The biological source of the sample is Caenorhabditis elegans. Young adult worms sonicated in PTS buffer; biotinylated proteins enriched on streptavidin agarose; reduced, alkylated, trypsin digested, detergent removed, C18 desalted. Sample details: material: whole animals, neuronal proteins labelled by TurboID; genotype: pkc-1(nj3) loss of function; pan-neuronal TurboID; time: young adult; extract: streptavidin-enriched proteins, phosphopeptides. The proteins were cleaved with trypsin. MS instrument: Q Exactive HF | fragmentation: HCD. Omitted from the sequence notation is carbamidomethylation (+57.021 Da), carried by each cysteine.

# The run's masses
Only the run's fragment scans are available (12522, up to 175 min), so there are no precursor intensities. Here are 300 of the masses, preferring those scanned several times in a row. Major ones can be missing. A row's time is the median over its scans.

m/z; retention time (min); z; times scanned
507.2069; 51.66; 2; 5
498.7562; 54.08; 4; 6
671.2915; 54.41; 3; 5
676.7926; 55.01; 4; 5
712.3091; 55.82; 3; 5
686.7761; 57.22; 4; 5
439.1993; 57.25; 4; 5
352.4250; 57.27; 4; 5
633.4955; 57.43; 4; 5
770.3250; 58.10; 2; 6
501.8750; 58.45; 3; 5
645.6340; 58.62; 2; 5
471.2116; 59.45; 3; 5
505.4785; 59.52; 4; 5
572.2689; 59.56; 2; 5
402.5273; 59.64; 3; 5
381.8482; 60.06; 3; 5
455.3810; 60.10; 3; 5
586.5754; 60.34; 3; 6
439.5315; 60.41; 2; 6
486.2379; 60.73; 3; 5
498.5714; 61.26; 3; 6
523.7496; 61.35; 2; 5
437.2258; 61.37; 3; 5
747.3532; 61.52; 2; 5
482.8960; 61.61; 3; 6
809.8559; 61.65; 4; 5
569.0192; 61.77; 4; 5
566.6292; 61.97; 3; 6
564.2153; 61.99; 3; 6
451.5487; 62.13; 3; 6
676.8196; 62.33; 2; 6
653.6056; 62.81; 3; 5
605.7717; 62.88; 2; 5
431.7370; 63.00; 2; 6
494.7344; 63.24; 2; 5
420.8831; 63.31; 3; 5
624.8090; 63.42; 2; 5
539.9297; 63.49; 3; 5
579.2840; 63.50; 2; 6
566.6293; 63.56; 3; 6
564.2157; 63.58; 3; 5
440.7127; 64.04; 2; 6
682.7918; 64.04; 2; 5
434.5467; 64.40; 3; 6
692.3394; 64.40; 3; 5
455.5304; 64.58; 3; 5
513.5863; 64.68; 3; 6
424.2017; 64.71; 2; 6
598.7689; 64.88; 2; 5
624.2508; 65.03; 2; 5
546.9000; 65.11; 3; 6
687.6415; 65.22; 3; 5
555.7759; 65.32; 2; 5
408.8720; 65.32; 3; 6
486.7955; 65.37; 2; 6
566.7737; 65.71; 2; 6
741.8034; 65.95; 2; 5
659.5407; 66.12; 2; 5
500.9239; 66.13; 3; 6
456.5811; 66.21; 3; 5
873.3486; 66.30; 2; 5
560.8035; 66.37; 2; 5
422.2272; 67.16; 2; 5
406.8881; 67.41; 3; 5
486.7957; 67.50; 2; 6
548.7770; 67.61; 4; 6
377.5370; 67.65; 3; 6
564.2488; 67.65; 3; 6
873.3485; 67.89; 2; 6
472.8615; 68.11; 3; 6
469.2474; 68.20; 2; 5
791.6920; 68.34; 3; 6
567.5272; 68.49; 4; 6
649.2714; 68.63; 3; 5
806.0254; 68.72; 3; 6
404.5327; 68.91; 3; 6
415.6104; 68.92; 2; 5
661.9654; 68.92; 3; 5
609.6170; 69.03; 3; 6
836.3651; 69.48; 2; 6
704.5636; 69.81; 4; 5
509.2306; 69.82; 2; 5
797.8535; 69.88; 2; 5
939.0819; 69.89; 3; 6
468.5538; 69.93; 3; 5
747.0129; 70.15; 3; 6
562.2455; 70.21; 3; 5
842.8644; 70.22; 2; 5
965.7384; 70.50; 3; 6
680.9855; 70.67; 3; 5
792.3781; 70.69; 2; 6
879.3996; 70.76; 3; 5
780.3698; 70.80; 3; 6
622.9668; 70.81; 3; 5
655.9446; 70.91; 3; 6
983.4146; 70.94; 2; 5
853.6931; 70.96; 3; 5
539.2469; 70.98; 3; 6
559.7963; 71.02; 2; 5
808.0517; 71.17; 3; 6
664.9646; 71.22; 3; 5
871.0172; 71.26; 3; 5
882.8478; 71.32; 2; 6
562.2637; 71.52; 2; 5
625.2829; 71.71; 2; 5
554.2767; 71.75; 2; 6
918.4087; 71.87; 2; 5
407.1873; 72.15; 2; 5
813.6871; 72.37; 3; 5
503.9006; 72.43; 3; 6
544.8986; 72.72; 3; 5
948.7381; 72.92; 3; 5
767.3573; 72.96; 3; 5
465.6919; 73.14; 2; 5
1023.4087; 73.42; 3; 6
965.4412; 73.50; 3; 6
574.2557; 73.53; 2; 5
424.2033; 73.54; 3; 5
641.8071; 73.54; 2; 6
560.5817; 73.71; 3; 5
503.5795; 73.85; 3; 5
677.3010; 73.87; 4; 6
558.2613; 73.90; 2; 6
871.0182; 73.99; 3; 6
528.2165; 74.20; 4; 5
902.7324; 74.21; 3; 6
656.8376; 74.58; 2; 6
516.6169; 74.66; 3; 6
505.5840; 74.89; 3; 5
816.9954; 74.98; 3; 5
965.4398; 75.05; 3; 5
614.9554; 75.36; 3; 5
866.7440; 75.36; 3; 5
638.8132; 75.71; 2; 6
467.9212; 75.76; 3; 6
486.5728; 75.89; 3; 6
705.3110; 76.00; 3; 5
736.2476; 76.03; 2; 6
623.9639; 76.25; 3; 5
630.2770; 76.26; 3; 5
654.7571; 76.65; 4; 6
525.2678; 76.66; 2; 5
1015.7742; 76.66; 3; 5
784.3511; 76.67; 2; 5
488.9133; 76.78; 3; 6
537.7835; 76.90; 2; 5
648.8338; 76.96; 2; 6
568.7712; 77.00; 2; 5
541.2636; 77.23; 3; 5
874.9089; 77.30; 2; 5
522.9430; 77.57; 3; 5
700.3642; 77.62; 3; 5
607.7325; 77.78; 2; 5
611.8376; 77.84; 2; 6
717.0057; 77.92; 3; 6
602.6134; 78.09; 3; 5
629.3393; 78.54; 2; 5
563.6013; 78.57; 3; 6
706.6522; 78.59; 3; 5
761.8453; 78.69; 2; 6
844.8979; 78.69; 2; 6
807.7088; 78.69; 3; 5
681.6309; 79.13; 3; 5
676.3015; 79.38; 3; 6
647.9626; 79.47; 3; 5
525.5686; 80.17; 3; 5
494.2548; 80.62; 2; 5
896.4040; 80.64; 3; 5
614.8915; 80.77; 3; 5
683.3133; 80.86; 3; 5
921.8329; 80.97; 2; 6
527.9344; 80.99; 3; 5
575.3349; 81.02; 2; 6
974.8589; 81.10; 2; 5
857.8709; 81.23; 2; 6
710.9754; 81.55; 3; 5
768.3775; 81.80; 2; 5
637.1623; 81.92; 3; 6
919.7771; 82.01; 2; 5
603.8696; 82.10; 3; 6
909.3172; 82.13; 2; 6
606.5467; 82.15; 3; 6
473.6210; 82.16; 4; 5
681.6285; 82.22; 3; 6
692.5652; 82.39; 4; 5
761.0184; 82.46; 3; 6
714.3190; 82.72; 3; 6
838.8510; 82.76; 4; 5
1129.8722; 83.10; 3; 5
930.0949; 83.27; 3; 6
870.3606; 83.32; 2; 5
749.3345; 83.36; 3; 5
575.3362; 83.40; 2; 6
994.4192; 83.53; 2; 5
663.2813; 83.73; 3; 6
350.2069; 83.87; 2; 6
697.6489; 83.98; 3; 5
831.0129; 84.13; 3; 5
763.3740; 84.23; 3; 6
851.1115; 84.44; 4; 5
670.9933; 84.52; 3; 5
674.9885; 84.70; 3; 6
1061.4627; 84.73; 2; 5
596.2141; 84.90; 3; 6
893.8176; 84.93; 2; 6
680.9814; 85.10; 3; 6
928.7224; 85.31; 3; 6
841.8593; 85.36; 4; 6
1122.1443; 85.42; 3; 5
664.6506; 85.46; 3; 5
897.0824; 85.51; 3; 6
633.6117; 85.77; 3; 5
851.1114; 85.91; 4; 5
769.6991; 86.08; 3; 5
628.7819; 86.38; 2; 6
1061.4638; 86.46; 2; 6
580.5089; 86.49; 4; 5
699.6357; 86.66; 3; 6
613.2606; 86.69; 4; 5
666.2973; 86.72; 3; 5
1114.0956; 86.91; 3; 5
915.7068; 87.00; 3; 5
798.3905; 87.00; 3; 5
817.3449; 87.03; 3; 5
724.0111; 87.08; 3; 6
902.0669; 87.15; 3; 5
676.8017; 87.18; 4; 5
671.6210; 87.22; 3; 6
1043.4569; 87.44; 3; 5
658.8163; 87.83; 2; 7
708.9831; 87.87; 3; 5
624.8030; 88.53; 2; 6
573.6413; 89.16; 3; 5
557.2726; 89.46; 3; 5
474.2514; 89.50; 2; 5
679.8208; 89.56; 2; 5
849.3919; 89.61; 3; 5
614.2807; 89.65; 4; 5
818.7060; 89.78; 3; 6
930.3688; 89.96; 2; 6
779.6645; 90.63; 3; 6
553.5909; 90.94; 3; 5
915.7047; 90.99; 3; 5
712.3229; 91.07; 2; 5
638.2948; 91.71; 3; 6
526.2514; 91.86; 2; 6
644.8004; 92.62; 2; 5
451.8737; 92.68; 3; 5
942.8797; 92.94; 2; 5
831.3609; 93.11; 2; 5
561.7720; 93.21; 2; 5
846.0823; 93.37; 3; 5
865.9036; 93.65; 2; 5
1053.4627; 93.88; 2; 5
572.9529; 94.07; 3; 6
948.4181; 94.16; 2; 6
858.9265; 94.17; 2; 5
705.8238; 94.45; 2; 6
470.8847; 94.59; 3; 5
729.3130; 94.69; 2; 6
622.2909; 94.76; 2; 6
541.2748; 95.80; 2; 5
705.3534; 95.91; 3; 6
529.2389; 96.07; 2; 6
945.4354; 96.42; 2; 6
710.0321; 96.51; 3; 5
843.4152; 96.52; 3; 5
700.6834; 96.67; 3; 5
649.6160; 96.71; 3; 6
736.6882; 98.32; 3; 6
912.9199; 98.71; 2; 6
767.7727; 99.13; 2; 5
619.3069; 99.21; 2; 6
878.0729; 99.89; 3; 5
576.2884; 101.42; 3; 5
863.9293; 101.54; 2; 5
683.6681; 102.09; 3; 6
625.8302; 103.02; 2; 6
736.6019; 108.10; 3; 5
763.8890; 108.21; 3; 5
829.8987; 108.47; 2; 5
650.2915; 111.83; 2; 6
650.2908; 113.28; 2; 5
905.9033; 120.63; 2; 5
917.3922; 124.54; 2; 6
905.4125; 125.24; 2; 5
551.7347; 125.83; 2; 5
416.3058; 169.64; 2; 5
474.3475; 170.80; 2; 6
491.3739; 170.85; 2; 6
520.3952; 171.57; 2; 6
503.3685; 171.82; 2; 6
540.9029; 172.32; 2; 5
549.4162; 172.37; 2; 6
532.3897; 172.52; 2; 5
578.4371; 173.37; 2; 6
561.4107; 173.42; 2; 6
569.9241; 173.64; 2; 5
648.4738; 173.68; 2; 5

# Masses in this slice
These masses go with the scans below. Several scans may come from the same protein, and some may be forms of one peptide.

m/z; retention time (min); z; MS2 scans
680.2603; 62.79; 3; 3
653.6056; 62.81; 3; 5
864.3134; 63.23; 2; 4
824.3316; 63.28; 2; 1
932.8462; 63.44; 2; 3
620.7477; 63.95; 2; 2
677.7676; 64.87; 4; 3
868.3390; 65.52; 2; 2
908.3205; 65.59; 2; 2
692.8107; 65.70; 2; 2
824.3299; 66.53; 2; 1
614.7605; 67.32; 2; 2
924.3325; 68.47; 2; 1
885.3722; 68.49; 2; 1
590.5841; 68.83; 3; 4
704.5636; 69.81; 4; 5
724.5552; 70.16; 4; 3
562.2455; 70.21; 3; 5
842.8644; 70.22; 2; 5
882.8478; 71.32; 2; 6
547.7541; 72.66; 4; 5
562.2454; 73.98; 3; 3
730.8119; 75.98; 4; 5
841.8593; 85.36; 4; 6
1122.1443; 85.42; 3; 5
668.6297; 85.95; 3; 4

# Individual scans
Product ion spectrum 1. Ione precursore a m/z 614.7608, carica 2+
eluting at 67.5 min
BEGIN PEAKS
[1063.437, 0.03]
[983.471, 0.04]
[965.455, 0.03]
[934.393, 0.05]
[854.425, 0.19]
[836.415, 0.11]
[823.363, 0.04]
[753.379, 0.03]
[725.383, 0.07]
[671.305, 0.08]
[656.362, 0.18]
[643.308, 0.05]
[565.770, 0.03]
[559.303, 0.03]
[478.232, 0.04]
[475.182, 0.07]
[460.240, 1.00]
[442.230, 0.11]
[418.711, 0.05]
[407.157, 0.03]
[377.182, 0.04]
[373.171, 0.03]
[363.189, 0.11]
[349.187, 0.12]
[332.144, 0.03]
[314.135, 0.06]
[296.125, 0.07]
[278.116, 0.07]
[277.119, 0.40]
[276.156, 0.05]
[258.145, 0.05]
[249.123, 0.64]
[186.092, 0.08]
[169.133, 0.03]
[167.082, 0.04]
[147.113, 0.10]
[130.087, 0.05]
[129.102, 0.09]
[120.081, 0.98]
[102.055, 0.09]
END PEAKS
Proposed sequence: FEES[+79.9663]PVPSEK 99%
Assignments: y1 147.113 | y2 276.156 | y3 363.189 | y4 460.240 | y5 559.303 | y6 656.362 | y7 823.363 | b2 277.119 | y1-H2O 129.102 | y1-NH3 130.087 | y2-H2O 258.145 | y4-H2O 442.230 | y7-H3PO4 725.383 | y8-H3PO4 854.425 | y8-H2O 934.393 | y9-H3PO4 983.471 | y9-H2O 1063.437 | b4-H3PO4 475.182 | b6-H3PO4 671.305 | a2 249.123 | parent-H3PO4 2+ 565.770 | PSE-H2O internal 296.125 | PSE internal 314.135 | immonium E 102.055 | immonium F 120.081

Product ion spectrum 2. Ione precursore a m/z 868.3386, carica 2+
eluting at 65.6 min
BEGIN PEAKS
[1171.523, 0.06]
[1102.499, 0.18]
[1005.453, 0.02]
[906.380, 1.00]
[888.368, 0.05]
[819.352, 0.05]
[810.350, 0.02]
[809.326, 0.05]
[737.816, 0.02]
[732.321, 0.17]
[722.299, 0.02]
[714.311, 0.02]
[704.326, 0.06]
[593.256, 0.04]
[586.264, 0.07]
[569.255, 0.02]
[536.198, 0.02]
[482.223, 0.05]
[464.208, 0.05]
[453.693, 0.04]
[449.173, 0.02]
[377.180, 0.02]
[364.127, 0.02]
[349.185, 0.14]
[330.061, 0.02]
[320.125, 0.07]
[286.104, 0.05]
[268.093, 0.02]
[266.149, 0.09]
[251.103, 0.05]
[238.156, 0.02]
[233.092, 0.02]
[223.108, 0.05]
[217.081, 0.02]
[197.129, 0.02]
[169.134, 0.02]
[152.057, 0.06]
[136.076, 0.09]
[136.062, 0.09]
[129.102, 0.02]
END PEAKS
Proposed sequence: YSSES[+79.9663]PVPSEEDSSR 98%
Assignments: y3 349.185 | y4 464.208 | y5 593.256 | y6 722.299 | y7 809.326 | y8 906.380 | y8 2+ 453.693 | y9 1005.453 | y10 1102.499 | b2 251.103 | y8-H2O 888.368 | y11-H3PO4 1171.523 | y11-H3PO4 2+ 586.264 | y14-H3PO4 2+ 737.816 | b2-H2O 233.092 | b3-H2O 320.125 | b4-H2O 449.173 | b5-H3PO4 536.198 | b7-H3PO4 732.321 | a2 223.108 | parent-H3PO4 2+ 819.352 | PV-CO internal 169.134 | PV internal 197.129 | SE internal 217.081 | S[+79.9663]PV internal 364.127 | immonium Y 136.076

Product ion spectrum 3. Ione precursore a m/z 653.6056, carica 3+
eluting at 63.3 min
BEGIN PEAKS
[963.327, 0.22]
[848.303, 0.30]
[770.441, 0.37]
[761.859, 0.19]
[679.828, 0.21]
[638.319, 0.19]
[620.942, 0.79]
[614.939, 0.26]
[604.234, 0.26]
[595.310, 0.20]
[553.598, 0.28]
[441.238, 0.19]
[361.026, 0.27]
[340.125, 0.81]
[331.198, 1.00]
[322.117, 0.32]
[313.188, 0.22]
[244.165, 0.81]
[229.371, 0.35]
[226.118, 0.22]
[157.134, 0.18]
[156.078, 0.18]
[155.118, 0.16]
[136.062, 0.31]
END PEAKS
Proposed sequence: SDHYTEDDQESLKS[+79.9663]PK 55%; SDHYTEDDQES[+79.9663]LKSPK 45%
The doubt is over which residue is modified.
Assignments for the leading candidate: y2 244.165 | b3 340.125 | b5 604.234 | b7 848.303 | b8 963.327 | y3-H3PO4 313.188 | y7-H3PO4 770.441 | y12-H3PO4 2+ 679.828 | b3-H2O 322.117 | parent-H3PO4 3+ 620.942

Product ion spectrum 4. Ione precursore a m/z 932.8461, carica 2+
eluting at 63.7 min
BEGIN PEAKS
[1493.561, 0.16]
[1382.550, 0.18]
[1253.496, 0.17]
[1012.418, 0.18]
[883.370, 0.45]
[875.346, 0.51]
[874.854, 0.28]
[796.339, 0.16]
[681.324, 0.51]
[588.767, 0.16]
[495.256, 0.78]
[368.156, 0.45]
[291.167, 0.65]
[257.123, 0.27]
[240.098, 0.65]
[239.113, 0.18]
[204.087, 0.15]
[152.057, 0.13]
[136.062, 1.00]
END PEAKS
Proposed sequence: QQQES[+79.9663]GDESDGEGFGSK 99%
Assignments: y3 291.167 | y5 495.256 | y7 681.324 | y8 796.339 | y9 883.370 | y10 1012.418 | b2 257.123 | y13-H3PO4 1253.496 | y14-H3PO4 1382.550 | b2-H2O 239.113 | b2-NH3 240.098 | b3-NH3 368.156

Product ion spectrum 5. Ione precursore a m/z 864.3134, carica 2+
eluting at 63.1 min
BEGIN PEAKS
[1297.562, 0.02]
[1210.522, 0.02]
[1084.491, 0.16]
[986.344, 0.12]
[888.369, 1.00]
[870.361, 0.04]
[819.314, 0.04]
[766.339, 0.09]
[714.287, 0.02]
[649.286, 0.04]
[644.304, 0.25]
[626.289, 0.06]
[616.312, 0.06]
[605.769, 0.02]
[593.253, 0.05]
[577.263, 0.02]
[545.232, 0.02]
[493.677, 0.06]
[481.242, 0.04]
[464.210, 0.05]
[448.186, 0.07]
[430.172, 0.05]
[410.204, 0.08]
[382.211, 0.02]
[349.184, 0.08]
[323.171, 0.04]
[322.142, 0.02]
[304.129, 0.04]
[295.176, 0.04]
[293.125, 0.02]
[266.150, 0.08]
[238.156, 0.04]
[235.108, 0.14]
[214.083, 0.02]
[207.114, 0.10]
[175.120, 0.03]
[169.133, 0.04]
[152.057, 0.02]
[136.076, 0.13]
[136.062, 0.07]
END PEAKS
Proposed sequence: YASGS[+79.9663]PVPS[+79.9663]EEDSSR 95%
Assignments: y1 175.120 | y3 349.184 | y4 464.210 | y5 593.253 | y8 986.344 | y8 2+ 493.677 | b2 235.108 | b3 322.142 | y8-H3PO4 888.369 | y10-H3PO4 1084.491 | b3-H2O 304.129 | b5-H3PO4 448.186 | b6-H3PO4 545.232 | b7-H3PO4 644.304 | a2 207.114 | immonium Y 136.076

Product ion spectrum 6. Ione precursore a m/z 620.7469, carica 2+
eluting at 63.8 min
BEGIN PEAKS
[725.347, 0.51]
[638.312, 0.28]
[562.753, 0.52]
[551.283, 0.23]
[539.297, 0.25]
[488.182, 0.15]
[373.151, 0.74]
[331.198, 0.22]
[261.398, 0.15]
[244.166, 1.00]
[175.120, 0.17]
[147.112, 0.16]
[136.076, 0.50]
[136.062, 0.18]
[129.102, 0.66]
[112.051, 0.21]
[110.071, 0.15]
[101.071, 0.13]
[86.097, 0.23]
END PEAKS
Proposed sequence: QGS[+79.9663]YSSGYSPK 80%; QGSY[+79.9663]SSGYSPK 15%
The doubt is over which residue is modified.
Assignments for the leading candidate: y1 147.112 | y2 244.166 | y3 331.198 | y5 551.283 | y6 638.312 | y7 725.347 | y1-H2O 129.102 | a1 101.071 | immonium Y 136.076

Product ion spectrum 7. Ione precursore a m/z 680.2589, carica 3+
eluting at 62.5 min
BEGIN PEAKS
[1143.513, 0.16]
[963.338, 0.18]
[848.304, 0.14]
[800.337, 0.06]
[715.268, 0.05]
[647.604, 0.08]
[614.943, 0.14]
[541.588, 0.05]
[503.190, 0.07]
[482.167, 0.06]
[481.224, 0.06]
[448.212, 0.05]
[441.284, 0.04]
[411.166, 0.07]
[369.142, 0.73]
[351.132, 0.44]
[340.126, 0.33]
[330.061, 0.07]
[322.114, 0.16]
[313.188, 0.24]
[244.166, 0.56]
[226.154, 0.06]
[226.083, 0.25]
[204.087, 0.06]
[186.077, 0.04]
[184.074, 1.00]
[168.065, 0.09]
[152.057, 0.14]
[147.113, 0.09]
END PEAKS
Proposed sequence: SDHYTEDDQES[+79.9663]LKS[+79.9663]PK 99%
Assignments: y1 147.113 | y2 244.166 | y3 411.166 | b3 340.126 | b4 503.190 | b7 848.304 | b8 963.338 | b8 2+ 482.167 | y2-H2O 226.154 | y3-H3PO4 313.188 | y4-H3PO4 441.284 | b3-H2O 322.114 | b6-H2O 715.268 | parent-H3PO4 3+ 647.604

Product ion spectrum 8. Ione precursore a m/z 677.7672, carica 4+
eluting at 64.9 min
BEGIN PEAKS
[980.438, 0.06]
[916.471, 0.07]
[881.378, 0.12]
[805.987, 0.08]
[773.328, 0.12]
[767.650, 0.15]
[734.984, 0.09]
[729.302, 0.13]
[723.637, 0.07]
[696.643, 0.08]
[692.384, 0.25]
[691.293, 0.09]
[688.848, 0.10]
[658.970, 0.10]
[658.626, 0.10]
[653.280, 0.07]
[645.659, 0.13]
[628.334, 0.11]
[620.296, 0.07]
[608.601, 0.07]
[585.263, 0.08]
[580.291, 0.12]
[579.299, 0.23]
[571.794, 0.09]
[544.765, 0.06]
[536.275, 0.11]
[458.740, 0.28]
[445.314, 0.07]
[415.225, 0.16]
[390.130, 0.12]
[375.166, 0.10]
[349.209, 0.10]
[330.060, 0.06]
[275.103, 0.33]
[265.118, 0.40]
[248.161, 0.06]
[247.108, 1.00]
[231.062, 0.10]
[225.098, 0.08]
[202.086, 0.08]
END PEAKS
Proposed sequence: EYDDNDDETRS[+79.9663]EAGDSHITETTK 55%; EYDDNDDET[+79.9663]RSEAGDSHITETTK 40%
The doubt is over which residue is modified.
Assignments for the leading candidate: y2 248.161 | y3 349.209 | y5 579.299 | y6 692.384 | y7 2+ 415.225 | y8 916.471 | y8 2+ 458.740 | y10 2+ 544.765 | y18 3+ 691.293 | y19 3+ 729.302 | y20 3+ 767.650 | y21 3+ 805.987 | b2-H2O 275.103 | b3-H2O 390.130 | a2 265.118 | parent-H3PO4 4+ 653.280 | SH internal 225.098 | DD internal 231.062

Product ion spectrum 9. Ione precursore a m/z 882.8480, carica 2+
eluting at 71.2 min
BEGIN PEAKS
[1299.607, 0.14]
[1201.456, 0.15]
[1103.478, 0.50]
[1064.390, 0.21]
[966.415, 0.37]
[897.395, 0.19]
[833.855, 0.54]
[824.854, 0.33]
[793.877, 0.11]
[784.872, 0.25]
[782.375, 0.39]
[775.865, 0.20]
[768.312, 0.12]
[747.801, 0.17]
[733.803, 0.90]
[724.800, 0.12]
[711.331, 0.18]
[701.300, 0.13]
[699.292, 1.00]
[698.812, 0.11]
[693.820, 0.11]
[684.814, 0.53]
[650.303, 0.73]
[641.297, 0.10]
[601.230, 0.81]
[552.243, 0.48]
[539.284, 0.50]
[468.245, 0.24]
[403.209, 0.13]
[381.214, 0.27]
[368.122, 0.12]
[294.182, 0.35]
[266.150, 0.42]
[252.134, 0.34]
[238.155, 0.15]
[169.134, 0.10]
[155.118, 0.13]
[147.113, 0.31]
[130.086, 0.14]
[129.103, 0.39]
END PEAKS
Proposed sequence: ISS[+79.9663]PVHS[+79.9663]DAGDASSFK 90%; IS[+79.9663]SPVHS[+79.9663]DAGDASSFK 5%
The doubt is over which residue is modified.
Assignments for the leading candidate: y1 147.113 | y2 294.182 | y3 381.214 | y4 468.245 | y5 539.284 | y7 711.331 | y8 782.375 | y9 897.395 | y10 1064.390 | y11 1201.456 | y11 2+ 601.230 | y13 2+ 699.292 | b3 368.122 | b6 701.300 | y1-H2O 129.103 | y1-NH3 130.086 | y10-H3PO4 966.415 | y11-H3PO4 1103.478 | y11-H3PO4 2+ 552.243 | y13-H3PO4 1299.607 | y13-H3PO4 2+ 650.303 | y14-H3PO4 2+ 733.803 | parent-H3PO4 2+ 833.855

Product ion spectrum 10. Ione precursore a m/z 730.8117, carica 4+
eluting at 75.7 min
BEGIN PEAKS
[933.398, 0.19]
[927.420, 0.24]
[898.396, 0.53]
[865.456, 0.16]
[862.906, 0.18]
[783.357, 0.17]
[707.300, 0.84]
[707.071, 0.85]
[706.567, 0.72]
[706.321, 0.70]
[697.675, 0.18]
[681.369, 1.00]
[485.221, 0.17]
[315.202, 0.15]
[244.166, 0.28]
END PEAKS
Proposed sequence: ERYEEPEEVRPPS[+79.9663]GSEADDESHAPK 50%; ERYEEPEEVRPPSGS[+79.9663]EADDESHAPK 40%
The doubt is over which residue is modified.
Assignments for the leading candidate: y2 244.166 | y3 315.202 | y7 783.357 | y8 898.396 | y9 2+ 485.221 | b5 707.300 | b7 933.398 | b15-H3PO4 2+ 862.906 | b16-H3PO4 2+ 927.420 | parent-H3PO4 4+ 706.321 | parent-H3PO4 4+ M+1 706.567

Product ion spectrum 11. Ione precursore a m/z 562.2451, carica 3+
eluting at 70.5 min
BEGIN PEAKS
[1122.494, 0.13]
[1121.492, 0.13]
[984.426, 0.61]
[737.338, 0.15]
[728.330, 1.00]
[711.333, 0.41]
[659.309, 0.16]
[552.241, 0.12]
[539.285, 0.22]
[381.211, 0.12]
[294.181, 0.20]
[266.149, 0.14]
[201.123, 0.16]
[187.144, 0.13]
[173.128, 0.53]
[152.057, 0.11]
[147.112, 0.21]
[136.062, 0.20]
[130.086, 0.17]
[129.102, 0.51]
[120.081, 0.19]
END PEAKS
Relative to scan 9, the neutral mass is about 79.97 Da lighter. Shared peaks include that scan's y1, y2, y3, y5 and y7. Moved by the same mass, divided by the ion's charge: that scan's y10 to 984.426, y11 to 1121.492, y13 2+ to 659.309.
Proposed sequence: ISS[+79.9663]PVHSDAGDASSFK 95%
Assignments: y1 147.112 | y2 294.181 | y3 381.211 | y5 539.285 | y7 711.333 | y10 984.426 | y11 1121.492 | y13 2+ 659.309 | b2 201.123 | y1-H2O 129.102 | y1-NH3 130.086 | y11-H2O 2+ 552.241 | y15-H3PO4 2+ 737.338 | a2 173.128 | immonium F 120.081 | y11 M+1 1122.494

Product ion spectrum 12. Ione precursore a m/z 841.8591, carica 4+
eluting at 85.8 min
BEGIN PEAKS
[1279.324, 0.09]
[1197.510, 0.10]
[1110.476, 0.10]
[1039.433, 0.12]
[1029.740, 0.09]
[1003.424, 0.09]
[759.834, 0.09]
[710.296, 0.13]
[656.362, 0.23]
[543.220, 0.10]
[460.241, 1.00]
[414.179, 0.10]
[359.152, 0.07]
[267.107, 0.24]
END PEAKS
Proposed sequence: EHFEPEDDHSPVVQTQEYSASES[+79.9663]PVPSEK 75%; EHFEPEDDHSPVVQTQEYSAS[+79.9663]ESPVPSEK 15%
The doubt is over which residue is modified.
Assignments for the leading candidate: y4 460.241 | y6 656.362 | y9 1039.433 | y10 1110.476 | y11 1197.510 | b2 267.107 | b3 414.179 | b4 543.220 | b12 2+ 710.296 | b13 2+ 759.834

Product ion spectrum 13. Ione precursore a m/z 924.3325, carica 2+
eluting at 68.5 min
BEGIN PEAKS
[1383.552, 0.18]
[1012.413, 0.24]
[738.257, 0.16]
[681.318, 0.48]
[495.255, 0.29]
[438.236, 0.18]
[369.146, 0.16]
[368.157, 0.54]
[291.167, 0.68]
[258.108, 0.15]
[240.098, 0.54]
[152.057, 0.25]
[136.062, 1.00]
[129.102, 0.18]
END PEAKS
Against scan 4, this peptide measures about 17.03 Da lighter. Recurring here: that scan's y3, y5, y7 and y10. Shifted by that mass: scan 4's b2 to 240.098.
Proposed sequence: [-17.0265]-QQQES[+79.9663]GDESDGEGFGSK 80%; [-17.0265]-QQQESGDES[+79.9663]DGEGFGSK 5%
The doubt is over which residue is modified.
Assignments for the leading candidate: y3 291.167 | y4 438.236 | y5 495.255 | y7 681.318 | y10 1012.413 | b2 240.098 | b3 368.157 | y1-H2O 129.102 | b7-H3PO4 738.257 | QE internal 258.108

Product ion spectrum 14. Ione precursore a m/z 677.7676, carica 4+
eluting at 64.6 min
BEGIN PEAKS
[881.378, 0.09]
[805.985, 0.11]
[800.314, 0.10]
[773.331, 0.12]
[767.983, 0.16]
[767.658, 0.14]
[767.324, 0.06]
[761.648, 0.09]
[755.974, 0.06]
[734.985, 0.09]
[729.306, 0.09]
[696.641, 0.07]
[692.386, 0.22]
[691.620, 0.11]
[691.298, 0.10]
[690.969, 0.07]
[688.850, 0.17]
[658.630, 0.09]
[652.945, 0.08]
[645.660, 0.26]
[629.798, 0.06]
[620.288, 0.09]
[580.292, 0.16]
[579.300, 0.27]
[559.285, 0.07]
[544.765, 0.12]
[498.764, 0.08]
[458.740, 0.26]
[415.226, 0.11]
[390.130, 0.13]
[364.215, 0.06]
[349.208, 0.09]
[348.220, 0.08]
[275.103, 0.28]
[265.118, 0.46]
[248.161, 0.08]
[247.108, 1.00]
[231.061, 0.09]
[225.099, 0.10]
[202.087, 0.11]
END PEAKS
Proposed sequence: EYDDNDDETRS[+79.9663]EAGDSHITETTK 55%; EYDDNDDET[+79.9663]RSEAGDSHITETTK 40%
The doubt is over which residue is modified.
Assignments for the leading candidate: y2 248.161 | y3 349.208 | y5 579.300 | y6 692.386 | y7 2+ 415.226 | y8 2+ 458.740 | y10 2+ 544.765 | y11 2+ 580.292 | y17 3+ 652.945 | y18 3+ 691.298 | y19 3+ 729.306 | y20 3+ 767.658 | y21 3+ 805.985 | b2-H2O 275.103 | b3-H2O 390.130 | a2 265.118 | SH internal 225.099 | DD internal 231.061

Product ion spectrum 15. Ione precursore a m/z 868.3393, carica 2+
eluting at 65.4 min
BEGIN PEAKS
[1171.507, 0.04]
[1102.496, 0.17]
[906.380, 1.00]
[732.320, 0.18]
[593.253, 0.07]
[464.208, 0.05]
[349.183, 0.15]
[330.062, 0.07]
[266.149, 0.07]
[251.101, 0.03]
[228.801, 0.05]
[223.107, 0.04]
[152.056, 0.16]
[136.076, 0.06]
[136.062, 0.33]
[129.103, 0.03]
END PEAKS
The same precursor as scan 2 and at about the same time. The peaks in common include that scan's b2, y3, y4, y5, y8 and y10.
Proposed sequence: YSSES[+79.9663]PVPSEEDSSR 90%; YSS[+79.9663]ESPVPSEEDSSR 5%
The doubt is over which residue is modified.
Assignments for the leading candidate: y3 349.183 | y4 464.208 | y5 593.253 | y8 906.380 | y10 1102.496 | b2 251.101 | y11-H3PO4 1171.507 | b7-H3PO4 732.320 | a2 223.107 | immonium Y 136.076

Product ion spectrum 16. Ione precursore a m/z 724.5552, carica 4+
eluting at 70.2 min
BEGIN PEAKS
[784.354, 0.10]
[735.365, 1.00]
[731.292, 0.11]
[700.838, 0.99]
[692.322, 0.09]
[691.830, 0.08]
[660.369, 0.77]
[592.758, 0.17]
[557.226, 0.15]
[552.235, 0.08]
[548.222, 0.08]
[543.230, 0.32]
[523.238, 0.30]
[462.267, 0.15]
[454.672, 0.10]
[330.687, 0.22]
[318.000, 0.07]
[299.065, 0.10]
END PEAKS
Proposed sequence: EFDKNDSES[+79.9663]PVPS[+79.9663]EKEQEPTTVSR 50%; EFDKNDS[+79.9663]ESPVPS[+79.9663]EKEQEPTTVSR 10%
The doubt is over which residue is modified.
Assignments for the leading candidate: y4 462.267 | y6 660.369 | y6 2+ 330.687 | y13 2+ 784.354 | y13 3+ 523.238 | y13-H3PO4 2+ 735.365

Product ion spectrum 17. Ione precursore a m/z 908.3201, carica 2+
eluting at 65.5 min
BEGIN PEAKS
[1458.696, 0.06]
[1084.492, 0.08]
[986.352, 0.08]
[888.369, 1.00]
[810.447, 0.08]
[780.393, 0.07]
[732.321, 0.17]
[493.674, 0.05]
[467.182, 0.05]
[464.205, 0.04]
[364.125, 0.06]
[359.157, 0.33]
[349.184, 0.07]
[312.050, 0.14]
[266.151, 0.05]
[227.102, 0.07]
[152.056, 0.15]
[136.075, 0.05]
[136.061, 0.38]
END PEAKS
Relative to scan 15, the neutral mass is about 79.96 Da heavier. Shared peaks include that scan's y3 and y4. Moved by the same mass: scan 15's y8 to 986.352.
Proposed sequence: YSSES[+79.9663]PVPS[+79.9663]EEDSSR 80%; YS[+79.9663]SESPVPS[+79.9663]EEDSSR 5%
The doubt is over which residue is modified.
Assignments for the leading candidate: y3 349.184 | y4 464.205 | y8 986.352 | y8 2+ 493.674 | b4 467.182 | y8-H3PO4 888.369 | y10-H3PO4 1084.492 | b7-H3PO4 732.321 | S[+79.9663]PV internal 364.125 | immonium Y 136.075

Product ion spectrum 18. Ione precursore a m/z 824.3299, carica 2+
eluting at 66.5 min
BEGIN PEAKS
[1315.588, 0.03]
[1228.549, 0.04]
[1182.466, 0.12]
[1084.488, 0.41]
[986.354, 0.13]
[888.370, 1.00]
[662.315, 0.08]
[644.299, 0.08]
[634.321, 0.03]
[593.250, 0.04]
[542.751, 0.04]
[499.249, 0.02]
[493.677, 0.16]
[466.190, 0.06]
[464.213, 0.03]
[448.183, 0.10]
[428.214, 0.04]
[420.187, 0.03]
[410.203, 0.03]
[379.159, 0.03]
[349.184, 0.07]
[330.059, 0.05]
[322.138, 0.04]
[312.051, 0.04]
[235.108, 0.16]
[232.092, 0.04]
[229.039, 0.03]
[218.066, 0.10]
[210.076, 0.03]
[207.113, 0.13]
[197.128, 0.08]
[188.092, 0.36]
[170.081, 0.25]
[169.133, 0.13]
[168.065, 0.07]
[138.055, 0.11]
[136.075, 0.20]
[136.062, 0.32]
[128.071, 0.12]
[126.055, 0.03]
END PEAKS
Against scan 5, this peptide measures about 79.97 Da lighter. Recurring here: scan 5's b2, b3, y3, y4, y5, y8 and y8 2+.
Proposed sequence: YASGSPVPS[+79.9663]EEDSSR 99%
Assignments: y3 349.184 | y4 464.213 | y5 593.250 | y8 986.354 | y8 2+ 493.677 | y10 1182.466 | b2 235.108 | b3 322.138 | b4 379.159 | b5 466.190 | b7 662.315 | y8-H3PO4 888.370 | y10-H3PO4 1084.488 | y10-H3PO4 2+ 542.751 | y12-H3PO4 1228.549 | y13-H3PO4 1315.588 | b5-H2O 448.183 | b7-H2O 644.299 | a2 207.113 | a7 634.321 | PV-CO internal 169.133 | PV internal 197.128 | SGS internal 232.092 | immonium Y 136.075

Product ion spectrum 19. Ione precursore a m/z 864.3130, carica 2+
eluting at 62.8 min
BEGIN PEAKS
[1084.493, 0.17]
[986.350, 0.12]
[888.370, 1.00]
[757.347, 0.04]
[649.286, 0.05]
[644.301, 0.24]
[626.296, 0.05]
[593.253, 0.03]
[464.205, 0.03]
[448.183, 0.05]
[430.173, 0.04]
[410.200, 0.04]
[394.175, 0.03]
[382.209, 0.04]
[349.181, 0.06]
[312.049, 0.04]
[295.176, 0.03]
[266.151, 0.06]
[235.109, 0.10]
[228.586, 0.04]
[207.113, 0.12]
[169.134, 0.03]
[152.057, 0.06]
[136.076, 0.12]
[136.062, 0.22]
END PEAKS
The same precursor as scan 5 and at about the same time. Shared peaks include scan 5's b2, y3, y4, y5 and y8.
Proposed sequence: YASGS[+79.9663]PVPS[+79.9663]EEDSSR 70%; YAS[+79.9663]GSPVPS[+79.9663]EEDSSR 20%
The doubt is over which residue is modified.
Assignments for the leading candidate: y3 349.181 | y4 464.205 | y5 593.253 | y8 986.350 | b2 235.109 | y8-H3PO4 888.370 | y10-H3PO4 1084.493 | b5-H3PO4 448.183 | b7-H3PO4 644.301 | a2 207.113 | immonium Y 136.076

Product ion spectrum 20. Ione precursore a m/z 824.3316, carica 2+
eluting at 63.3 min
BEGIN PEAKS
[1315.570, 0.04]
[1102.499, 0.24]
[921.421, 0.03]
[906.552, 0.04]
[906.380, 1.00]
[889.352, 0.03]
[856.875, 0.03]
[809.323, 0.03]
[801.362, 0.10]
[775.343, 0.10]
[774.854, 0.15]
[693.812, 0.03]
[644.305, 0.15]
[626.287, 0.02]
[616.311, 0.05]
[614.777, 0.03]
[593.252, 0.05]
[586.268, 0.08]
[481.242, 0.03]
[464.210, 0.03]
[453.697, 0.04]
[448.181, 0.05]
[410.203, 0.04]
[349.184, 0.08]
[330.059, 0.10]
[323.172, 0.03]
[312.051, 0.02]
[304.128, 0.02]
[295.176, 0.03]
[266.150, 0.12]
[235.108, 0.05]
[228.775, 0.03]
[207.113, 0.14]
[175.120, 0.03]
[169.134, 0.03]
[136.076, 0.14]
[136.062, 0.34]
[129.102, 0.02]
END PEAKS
Same precursor as scan 18, but 3 min earlier. A modification may sit on another residue here, which would move the fragments between the two sites. Shared peaks include that scan's b2, y3, y4 and y5.
Proposed sequence: YASGS[+79.9663]PVPSEEDSSR 98%
Assignments: y1 175.120 | y3 349.184 | y4 464.210 | y5 593.252 | y7 809.323 | y8 906.380 | y8 2+ 453.697 | y10 1102.499 | b2 235.108 | y8-NH3 889.352 | y11-H3PO4 2+ 586.268 | y12-H3PO4 2+ 614.777 | y13-H3PO4 1315.570 | y14-H3PO4 2+ 693.812 | b3-H2O 304.128 | b5-H3PO4 448.181 | b7-H3PO4 644.305 | a2 207.113 | parent-H3PO4 2+ 775.343 | immonium Y 136.076

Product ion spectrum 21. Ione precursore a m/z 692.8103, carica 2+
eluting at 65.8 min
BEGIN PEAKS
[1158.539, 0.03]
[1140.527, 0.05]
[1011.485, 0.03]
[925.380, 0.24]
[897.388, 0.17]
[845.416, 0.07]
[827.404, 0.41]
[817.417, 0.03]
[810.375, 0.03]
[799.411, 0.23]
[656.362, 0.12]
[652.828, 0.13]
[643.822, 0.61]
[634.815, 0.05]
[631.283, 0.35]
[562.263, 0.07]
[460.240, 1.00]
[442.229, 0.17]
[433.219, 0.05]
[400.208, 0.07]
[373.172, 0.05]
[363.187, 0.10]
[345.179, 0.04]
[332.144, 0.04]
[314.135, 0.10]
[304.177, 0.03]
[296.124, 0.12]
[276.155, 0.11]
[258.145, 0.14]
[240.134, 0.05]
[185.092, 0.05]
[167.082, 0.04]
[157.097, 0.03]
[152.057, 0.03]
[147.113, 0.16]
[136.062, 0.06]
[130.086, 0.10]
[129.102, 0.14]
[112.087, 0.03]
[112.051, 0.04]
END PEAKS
Compared with scan 1, this peptide measures about 156.10 Da heavier. The peaks in common include scan 1's y1, y2, y3, y4 and y6. Moved by the same mass: scan 1's b2 to 433.219 (b3 here).
Proposed sequence: RFEES[+79.9663]PVPSEK 99%
Assignments: y1 147.113 | y2 276.155 | y3 363.187 | y4 460.240 | y6 656.362 | b2 304.177 | b3 433.219 | b4 562.263 | b7 925.380 | y1-H2O 129.102 | y1-NH3 130.086 | y2-H2O 258.145 | y3-H2O 345.179 | y4-H2O 442.229 | b5-H3PO4 631.283 | b7-H3PO4 827.404 | b9-H3PO4 1011.485 | b10-H3PO4 1140.527 | a7 897.388 | parent-H3PO4 2+ 643.822 | PS-CO internal 157.097 | PS-H2O internal 167.082 | PS internal 185.092 | PSE-H2O internal 296.124 | PSE internal 314.135 | immonium R-NH3 112.087

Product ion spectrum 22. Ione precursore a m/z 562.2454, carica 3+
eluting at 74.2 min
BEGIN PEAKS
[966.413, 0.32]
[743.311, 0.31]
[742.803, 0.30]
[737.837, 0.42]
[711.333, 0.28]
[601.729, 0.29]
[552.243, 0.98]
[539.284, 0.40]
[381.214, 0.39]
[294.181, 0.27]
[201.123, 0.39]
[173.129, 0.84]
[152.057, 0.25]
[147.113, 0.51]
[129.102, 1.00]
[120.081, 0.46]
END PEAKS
The same precursor as scan 11, but 4 min later. A modification may sit on another residue here, which would move the fragments between the two sites. Recurring here: scan 11's b2, y1, y2, y3, y5 and y7.
Proposed sequence: ISSPVHS[+79.9663]DAGDASSFK 98%
Assignments: y1 147.113 | y2 294.181 | y3 381.214 | y5 539.284 | y7 711.333 | y14 2+ 742.803 | b2 201.123 | y1-H2O 129.102 | y10-H3PO4 966.413 | y11-H3PO4 2+ 552.243 | a2 173.129 | immonium F 120.081 | y14 2+ M+1 743.311

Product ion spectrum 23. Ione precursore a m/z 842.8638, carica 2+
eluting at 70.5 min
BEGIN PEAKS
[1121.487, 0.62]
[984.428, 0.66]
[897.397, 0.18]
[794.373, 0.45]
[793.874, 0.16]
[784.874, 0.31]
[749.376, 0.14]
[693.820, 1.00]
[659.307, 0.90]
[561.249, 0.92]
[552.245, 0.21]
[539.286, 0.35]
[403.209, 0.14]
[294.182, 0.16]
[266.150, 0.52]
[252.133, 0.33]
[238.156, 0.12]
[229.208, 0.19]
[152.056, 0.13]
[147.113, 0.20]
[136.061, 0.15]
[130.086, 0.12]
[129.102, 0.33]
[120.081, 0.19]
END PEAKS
The same neutral mass as scan 11, at another charge and at about the same time. The peaks in common include scan 11's y1, y2, y5, y10, y11 and y13 2+.
Proposed sequence: ISS[+79.9663]PVHSDAGDASSFK 98%
Assignments: y1 147.113 | y2 294.182 | y5 539.286 | y9 897.397 | y10 984.428 | y11 1121.487 | y11 2+ 561.249 | y13 2+ 659.307 | y1-H2O 129.102 | y1-NH3 130.086 | y11-H2O 2+ 552.245 | y14-H3PO4 2+ 693.820 | parent-H3PO4 2+ 793.874 | immonium F 120.081

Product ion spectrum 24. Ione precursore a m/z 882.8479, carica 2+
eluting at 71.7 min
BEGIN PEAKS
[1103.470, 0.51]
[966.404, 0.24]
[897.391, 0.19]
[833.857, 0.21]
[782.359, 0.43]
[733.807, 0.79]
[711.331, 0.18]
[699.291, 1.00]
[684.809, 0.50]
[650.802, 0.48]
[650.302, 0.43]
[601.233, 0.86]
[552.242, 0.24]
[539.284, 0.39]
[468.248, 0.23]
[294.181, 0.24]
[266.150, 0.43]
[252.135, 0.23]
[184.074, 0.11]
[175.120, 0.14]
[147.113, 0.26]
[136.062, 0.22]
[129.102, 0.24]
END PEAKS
The same precursor as scan 9. The peaks in common include scan 9's y2, y4, y5, y7, y8, y9, y11 2+ and y13 2+.
Proposed sequence: ISS[+79.9663]PVHS[+79.9663]DAGDASSFK 95%
Assignments: y1 147.113 | y2 294.181 | y4 468.248 | y5 539.284 | y7 711.331 | y8 782.359 | y9 897.391 | y11 2+ 601.233 | y13 2+ 699.291 | y1-H2O 129.102 | y11-H3PO4 1103.470 | y11-H3PO4 2+ 552.242 | y13-H3PO4 2+ 650.302 | y14-H3PO4 2+ 733.807 | parent-H3PO4 2+ 833.857 | y13-H3PO4 2+ M+1 650.802

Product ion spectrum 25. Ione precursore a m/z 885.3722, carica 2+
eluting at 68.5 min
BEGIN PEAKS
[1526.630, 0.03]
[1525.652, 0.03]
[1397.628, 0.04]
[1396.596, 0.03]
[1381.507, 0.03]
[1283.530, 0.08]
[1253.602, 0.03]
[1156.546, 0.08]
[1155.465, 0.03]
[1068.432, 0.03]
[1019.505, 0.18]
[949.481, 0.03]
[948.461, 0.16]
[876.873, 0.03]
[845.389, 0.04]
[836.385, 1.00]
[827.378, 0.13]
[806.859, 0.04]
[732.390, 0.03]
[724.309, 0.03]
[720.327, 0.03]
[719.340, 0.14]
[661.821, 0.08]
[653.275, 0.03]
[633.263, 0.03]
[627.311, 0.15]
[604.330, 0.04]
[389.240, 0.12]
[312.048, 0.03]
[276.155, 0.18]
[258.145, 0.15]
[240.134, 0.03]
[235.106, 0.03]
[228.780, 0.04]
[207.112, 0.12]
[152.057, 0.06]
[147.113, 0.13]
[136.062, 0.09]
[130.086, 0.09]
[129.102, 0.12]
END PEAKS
Proposed sequence: SFDS[+79.9663]PHASEQSQIEK 99%
Assignments: y1 147.113 | y2 276.155 | y3 389.240 | y5 604.330 | y6 732.390 | y8 948.461 | y9 1019.505 | y10 1156.546 | y11 1253.602 | y11 2+ 627.311 | b2 235.106 | b12 1381.507 | y1-H2O 129.102 | y1-NH3 130.086 | y2-H2O 258.145 | y12-H3PO4 2+ 661.821 | y13-H3PO4 2+ 719.340 | b6-H3PO4 653.275 | b7-H3PO4 724.309 | b10-H3PO4 1068.432 | b11-H3PO4 1155.465 | b12-H3PO4 1283.530 | b14-H3PO4 1525.652 | a2 207.112 | parent-H3PO4 2+ 836.385

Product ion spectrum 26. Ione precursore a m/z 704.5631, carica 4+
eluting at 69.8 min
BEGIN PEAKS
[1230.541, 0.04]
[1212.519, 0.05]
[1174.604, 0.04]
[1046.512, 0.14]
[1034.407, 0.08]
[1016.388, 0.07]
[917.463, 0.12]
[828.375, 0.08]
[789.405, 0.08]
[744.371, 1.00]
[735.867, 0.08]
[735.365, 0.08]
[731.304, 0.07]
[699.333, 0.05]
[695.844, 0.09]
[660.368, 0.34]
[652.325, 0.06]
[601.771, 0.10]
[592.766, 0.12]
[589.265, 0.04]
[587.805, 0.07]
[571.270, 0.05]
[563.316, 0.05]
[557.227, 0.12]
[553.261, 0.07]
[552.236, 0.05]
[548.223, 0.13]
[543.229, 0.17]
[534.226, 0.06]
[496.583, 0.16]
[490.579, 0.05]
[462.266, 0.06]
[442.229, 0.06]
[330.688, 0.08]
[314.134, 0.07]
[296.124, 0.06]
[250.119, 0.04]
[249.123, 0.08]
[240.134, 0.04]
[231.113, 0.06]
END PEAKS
Proposed sequence: EFDKNDSES[+79.9663]PVPSEKEQEPTTVSR 70%; EFDKNDS[+79.9663]ESPVPSEKEQEPTTVSR 15%
The doubt is over which residue is modified.
Assignments for the leading candidate: y4 462.266 | y5 563.316 | y6 660.368 | y6 2+ 330.688 | y7 789.405 | y8 917.463 | y9 1046.512 | y10 1174.604 | y10 2+ 587.805 | y11 2+ 652.325 | y12 2+ 695.844 | y13 2+ 744.371 | y13 3+ 496.583 | y13-H2O 2+ 735.365 | b6-H2O 731.304 | b9-H3PO4 1034.407 | a2 249.123 | PSE-H2O internal 296.124 | PSE internal 314.134 | PSEK internal 442.229 | PSEKE internal 571.270 | PSEKEQ internal 699.333 | y13-H2O 2+ M+1 735.867

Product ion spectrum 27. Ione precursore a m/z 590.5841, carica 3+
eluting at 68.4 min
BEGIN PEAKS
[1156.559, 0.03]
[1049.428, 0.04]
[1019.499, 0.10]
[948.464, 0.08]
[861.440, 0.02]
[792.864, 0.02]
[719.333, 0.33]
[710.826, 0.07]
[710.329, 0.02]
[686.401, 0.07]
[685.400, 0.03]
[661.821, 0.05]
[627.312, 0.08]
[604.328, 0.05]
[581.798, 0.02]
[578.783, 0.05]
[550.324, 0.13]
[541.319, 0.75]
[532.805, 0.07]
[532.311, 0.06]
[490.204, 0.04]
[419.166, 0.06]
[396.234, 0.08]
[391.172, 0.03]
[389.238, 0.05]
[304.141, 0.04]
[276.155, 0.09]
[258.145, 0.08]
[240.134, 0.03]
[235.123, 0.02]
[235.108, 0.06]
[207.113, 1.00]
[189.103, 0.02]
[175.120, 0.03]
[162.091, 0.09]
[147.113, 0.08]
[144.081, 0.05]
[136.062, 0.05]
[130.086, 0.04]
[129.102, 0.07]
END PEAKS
Same neutral mass as scan 25, in a different charge state and at about the same time. The peaks in common include scan 25's y1, y2, y3, y5, y8, y9, y10 and y11 2+.
Proposed sequence: SFDS[+79.9663]PHASEQSQIEK 99%
Assignments: y1 147.113 | y2 276.155 | y3 389.238 | y5 604.328 | y8 948.464 | y9 1019.499 | y10 1156.559 | y10 2+ 578.783 | y11 2+ 627.312 | b2 235.108 | y1-H2O 129.102 | y1-NH3 130.086 | y2-H2O 258.145 | y12-H3PO4 2+ 661.821 | y13-H3PO4 2+ 719.333 | y14-H3PO4 2+ 792.864 | a2 207.113

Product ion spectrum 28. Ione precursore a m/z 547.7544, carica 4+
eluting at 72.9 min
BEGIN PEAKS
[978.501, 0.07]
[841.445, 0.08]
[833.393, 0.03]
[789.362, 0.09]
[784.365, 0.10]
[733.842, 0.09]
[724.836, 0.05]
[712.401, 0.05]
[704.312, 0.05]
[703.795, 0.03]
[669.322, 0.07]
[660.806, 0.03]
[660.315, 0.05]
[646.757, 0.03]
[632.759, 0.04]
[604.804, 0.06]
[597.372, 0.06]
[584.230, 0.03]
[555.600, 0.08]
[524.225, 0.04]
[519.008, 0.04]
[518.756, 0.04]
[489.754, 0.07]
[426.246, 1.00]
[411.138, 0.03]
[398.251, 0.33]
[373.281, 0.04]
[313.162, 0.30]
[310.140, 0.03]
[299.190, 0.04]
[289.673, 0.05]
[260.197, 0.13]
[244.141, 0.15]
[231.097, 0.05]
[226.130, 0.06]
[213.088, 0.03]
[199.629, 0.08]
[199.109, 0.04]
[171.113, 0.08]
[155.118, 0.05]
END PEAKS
Proposed sequence: RS[+79.9663]SIPTEETEHEDSHLIK 55%; RSS[+79.9663]IPTEETEHEDSHLIK 45%
The doubt is over which residue is modified.
Assignments for the leading candidate: y2 260.197 | y3 373.281 | y5 597.372 | y5 2+ 299.190 | y6 712.401 | y7 841.445 | y8 978.501 | y8 2+ 489.754 | y10 2+ 604.804 | y11 2+ 669.322 | y12 2+ 733.842 | y13 2+ 784.365 | y14 3+ 555.600 | b3 411.138 | b4 524.225 | y11-H2O 2+ 660.315 | y11-NH3 2+ 660.806 | y12-H2O 2+ 724.836 | b2-H3PO4 226.130 | b3-H3PO4 313.162 | b4-H3PO4 426.246 | b6-H2O 704.312 | PT-CO internal 171.113 | PT internal 199.109 | TE-H2O internal 213.088 | TE internal 231.097

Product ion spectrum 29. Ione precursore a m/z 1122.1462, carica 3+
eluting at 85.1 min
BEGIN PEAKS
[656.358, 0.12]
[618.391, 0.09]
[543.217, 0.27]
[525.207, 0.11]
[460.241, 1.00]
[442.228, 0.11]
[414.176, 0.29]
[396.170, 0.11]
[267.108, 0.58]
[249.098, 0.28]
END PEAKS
Proposed sequence: EHFEPEDDHSPVVQTQEYSASES[+79.9663]PVPSEK 25%; EHFEPEDDHS[+79.9663]PVVQTQEYSASESPVPSEK 20%; EHFEPEDDHSPVVQTQEYSAS[+79.9663]ESPVPSEK 5%; EHFEPEDDHSPVVQTQEYS[+79.9663]ASESPVPSEK 5%
The doubt is over which residue is modified.
Assignments for the leading candidate: y4 460.241 | y6 656.358 | b2 267.108 | b3 414.176 | b4 543.217 | y4-H2O 442.228 | b2-H2O 249.098 | b3-H2O 396.170 | b4-H2O 525.207

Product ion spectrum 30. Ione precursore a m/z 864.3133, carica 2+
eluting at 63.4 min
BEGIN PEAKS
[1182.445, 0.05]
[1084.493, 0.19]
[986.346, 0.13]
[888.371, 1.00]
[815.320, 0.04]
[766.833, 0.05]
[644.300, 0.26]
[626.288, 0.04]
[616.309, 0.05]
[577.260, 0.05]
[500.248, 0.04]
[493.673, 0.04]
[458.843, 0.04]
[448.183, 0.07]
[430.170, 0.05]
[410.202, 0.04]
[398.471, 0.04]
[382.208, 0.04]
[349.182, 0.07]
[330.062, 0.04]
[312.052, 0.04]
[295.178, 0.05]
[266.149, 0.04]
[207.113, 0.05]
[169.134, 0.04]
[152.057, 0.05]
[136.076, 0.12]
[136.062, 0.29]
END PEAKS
Proposed sequence: YASGS[+79.9663]PVPS[+79.9663]EEDSSR 40%; YAS[+79.9663]GSPVPS[+79.9663]EEDSSR 10%
The doubt is over which residue is modified.
Assignments for the leading candidate: y3 349.182 | y8 986.346 | y8 2+ 493.673 | y10 1182.445 | y8-H3PO4 888.371 | y10-H3PO4 1084.493 | b5-H3PO4 448.183 | b7-H3PO4 644.300 | a2 207.113 | parent-H3PO4 2+ 815.320 | immonium Y 136.076

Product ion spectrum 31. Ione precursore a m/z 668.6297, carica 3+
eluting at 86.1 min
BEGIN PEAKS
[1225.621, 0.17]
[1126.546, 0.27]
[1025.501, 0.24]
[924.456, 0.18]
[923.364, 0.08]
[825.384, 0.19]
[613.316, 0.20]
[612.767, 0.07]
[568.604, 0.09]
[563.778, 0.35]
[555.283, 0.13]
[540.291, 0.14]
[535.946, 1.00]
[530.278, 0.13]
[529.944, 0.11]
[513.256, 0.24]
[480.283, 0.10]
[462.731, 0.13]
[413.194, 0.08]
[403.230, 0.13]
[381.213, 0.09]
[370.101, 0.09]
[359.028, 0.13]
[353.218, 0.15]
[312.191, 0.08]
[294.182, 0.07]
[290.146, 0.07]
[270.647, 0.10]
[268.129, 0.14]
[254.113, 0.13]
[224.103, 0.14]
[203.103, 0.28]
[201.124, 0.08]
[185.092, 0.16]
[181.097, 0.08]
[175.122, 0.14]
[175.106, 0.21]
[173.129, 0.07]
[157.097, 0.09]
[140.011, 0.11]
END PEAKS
Proposed sequence: TTS[+79.9663]PTIVTTVS[+79.9663]SEHLDR 45%; TTS[+79.9663]PTIVTTVSS[+79.9663]EHLDR 30%; TT[+79.9663]SPTIVTTVS[+79.9663]SEHLDR 5%
The doubt is over which residue is modified.
Assignments for the leading candidate: y1 175.122 | y2 290.146 | y3 403.230 | y4 540.291 | y4 2+ 270.647 | y7 923.364 | y10 2+ 612.767 | b2 203.103 | b3 370.101 | y7-H3PO4 825.384 | y7-H3PO4 2+ 413.194 | y8-H3PO4 924.456 | y8-H3PO4 2+ 462.731 | y9-H3PO4 1025.501 | y9-H3PO4 2+ 513.256 | y10-H3PO4 1126.546 | y10-H3PO4 2+ 563.778 | y11-H3PO4 1225.621 | y11-H3PO4 2+ 613.316 | b2-H2O 185.092 | a2 175.106 | VT-CO internal 173.129 | VT internal 201.124 | PTI-H2O internal 294.182 | PTI internal 312.191

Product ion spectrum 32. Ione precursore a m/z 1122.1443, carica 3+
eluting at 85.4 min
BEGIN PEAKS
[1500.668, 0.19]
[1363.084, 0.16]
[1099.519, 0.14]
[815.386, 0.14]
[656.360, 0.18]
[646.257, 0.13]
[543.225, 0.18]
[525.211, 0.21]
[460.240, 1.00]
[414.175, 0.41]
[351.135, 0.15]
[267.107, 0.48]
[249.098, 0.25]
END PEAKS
Proposed sequence: EHFEPEDDHSPVVQTQEYSASES[+79.9663]PVPSEK 55%; EHFEPEDDHSPVVQTQEYSAS[+79.9663]ESPVPSEK 15%; EHFEPEDDHSPVVQTQEYS[+79.9663]ASESPVPSEK 10%; EHFEPEDDHS[+79.9663]PVVQTQEYSASESPVPSEK 5%
The doubt is over which residue is modified.
Assignments for the leading candidate: y4 460.240 | y6 656.360 | y24 2+ 1363.084 | b2 267.107 | b3 414.175 | b4 543.225 | y11-H3PO4 1099.519 | b2-H2O 249.098 | b4-H2O 525.211 | b13-H2O 1500.668

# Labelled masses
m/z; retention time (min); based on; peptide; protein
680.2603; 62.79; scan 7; SDHYTEDDQES[+79.9663]LKS[+79.9663]PK; unc-44
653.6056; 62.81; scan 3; SDHYTEDDQESLKS[+79.9663]PK (site uncertain); unc-44
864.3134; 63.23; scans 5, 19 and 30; YASGS[+79.9663]PVPS[+79.9663]EEDSSR; unc-44
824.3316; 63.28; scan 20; YASGS[+79.9663]PVPSEEDSSR; unc-44
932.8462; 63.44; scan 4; QQQES[+79.9663]GDESDGEGFGSK; unc-44
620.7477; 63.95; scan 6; QGS[+79.9663]YSSGYSPK (site uncertain); unc-44
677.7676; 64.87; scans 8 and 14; EYDDNDDETRS[+79.9663]EAGDSHITETTK (site uncertain); unc-44
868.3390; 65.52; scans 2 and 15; YSSES[+79.9663]PVPSEEDSSR; unc-44
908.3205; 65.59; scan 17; YSSES[+79.9663]PVPS[+79.9663]EEDSSR (site uncertain); unc-44
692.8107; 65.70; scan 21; RFEES[+79.9663]PVPSEK; unc-44
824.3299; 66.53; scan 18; YASGSPVPS[+79.9663]EEDSSR; unc-44
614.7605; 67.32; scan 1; FEES[+79.9663]PVPSEK; unc-44
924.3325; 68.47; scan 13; [-17.0265]-QQQES[+79.9663]GDESDGEGFGSK (site uncertain); unc-44
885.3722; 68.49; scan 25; SFDS[+79.9663]PHASEQSQIEK; unc-44
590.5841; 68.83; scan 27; SFDS[+79.9663]PHASEQSQIEK; unc-44
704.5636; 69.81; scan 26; EFDKNDSES[+79.9663]PVPSEKEQEPTTVSR (site uncertain); unc-44
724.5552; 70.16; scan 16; EFDKNDSES[+79.9663]PVPS[+79.9663]EKEQEPTTVSR (only a guess); unc-44, if the peptide is right
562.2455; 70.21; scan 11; ISS[+79.9663]PVHSDAGDASSFK; unc-44
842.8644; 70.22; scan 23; ISS[+79.9663]PVHSDAGDASSFK; unc-44
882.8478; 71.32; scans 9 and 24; ISS[+79.9663]PVHS[+79.9663]DAGDASSFK; unc-44
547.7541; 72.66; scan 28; RS[+79.9663]SIPTEETEHEDSHLIK (site uncertain); unc-44
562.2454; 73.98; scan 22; ISSPVHS[+79.9663]DAGDASSFK; unc-44
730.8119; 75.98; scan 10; ERYEEPEEVRPPS[+79.9663]GSEADDESHAPK (site uncertain); unc-44
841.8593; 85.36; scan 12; EHFEPEDDHSPVVQTQEYSASES[+79.9663]PVPSEK (site uncertain); unc-44
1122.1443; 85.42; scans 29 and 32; EHFEPEDDHSPVVQTQEYSASES[+79.9663]PVPSEK (site uncertain); unc-44
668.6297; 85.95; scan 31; TTS[+79.9663]PTIVTTVS[+79.9663]SEHLDR (only a guess); unc-44, if the peptide is right

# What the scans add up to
- Scans 1, 2, 3, 4, 5, 6, 7, 8, 9, 10, 11, 12, 13, 14, 15, 17, 18, 19, 20, 21, 22, 23, 24, 25, 26, 27, 28 and 32: 14 peptides of AO13 ankyrin (unc-44, Q17343). These scans cover residues 3324-3334, 3391-3414, 3473-3495, 3697-3714, 3875-3889, 3937-3952, 4009-4019, 4205-4219, 4232-4260, 4676-4700, 4945-4959, 5148-5164 and 5313-5328 of its 6994 residues. Scans 16, 29, 30 and 31 may belong here too.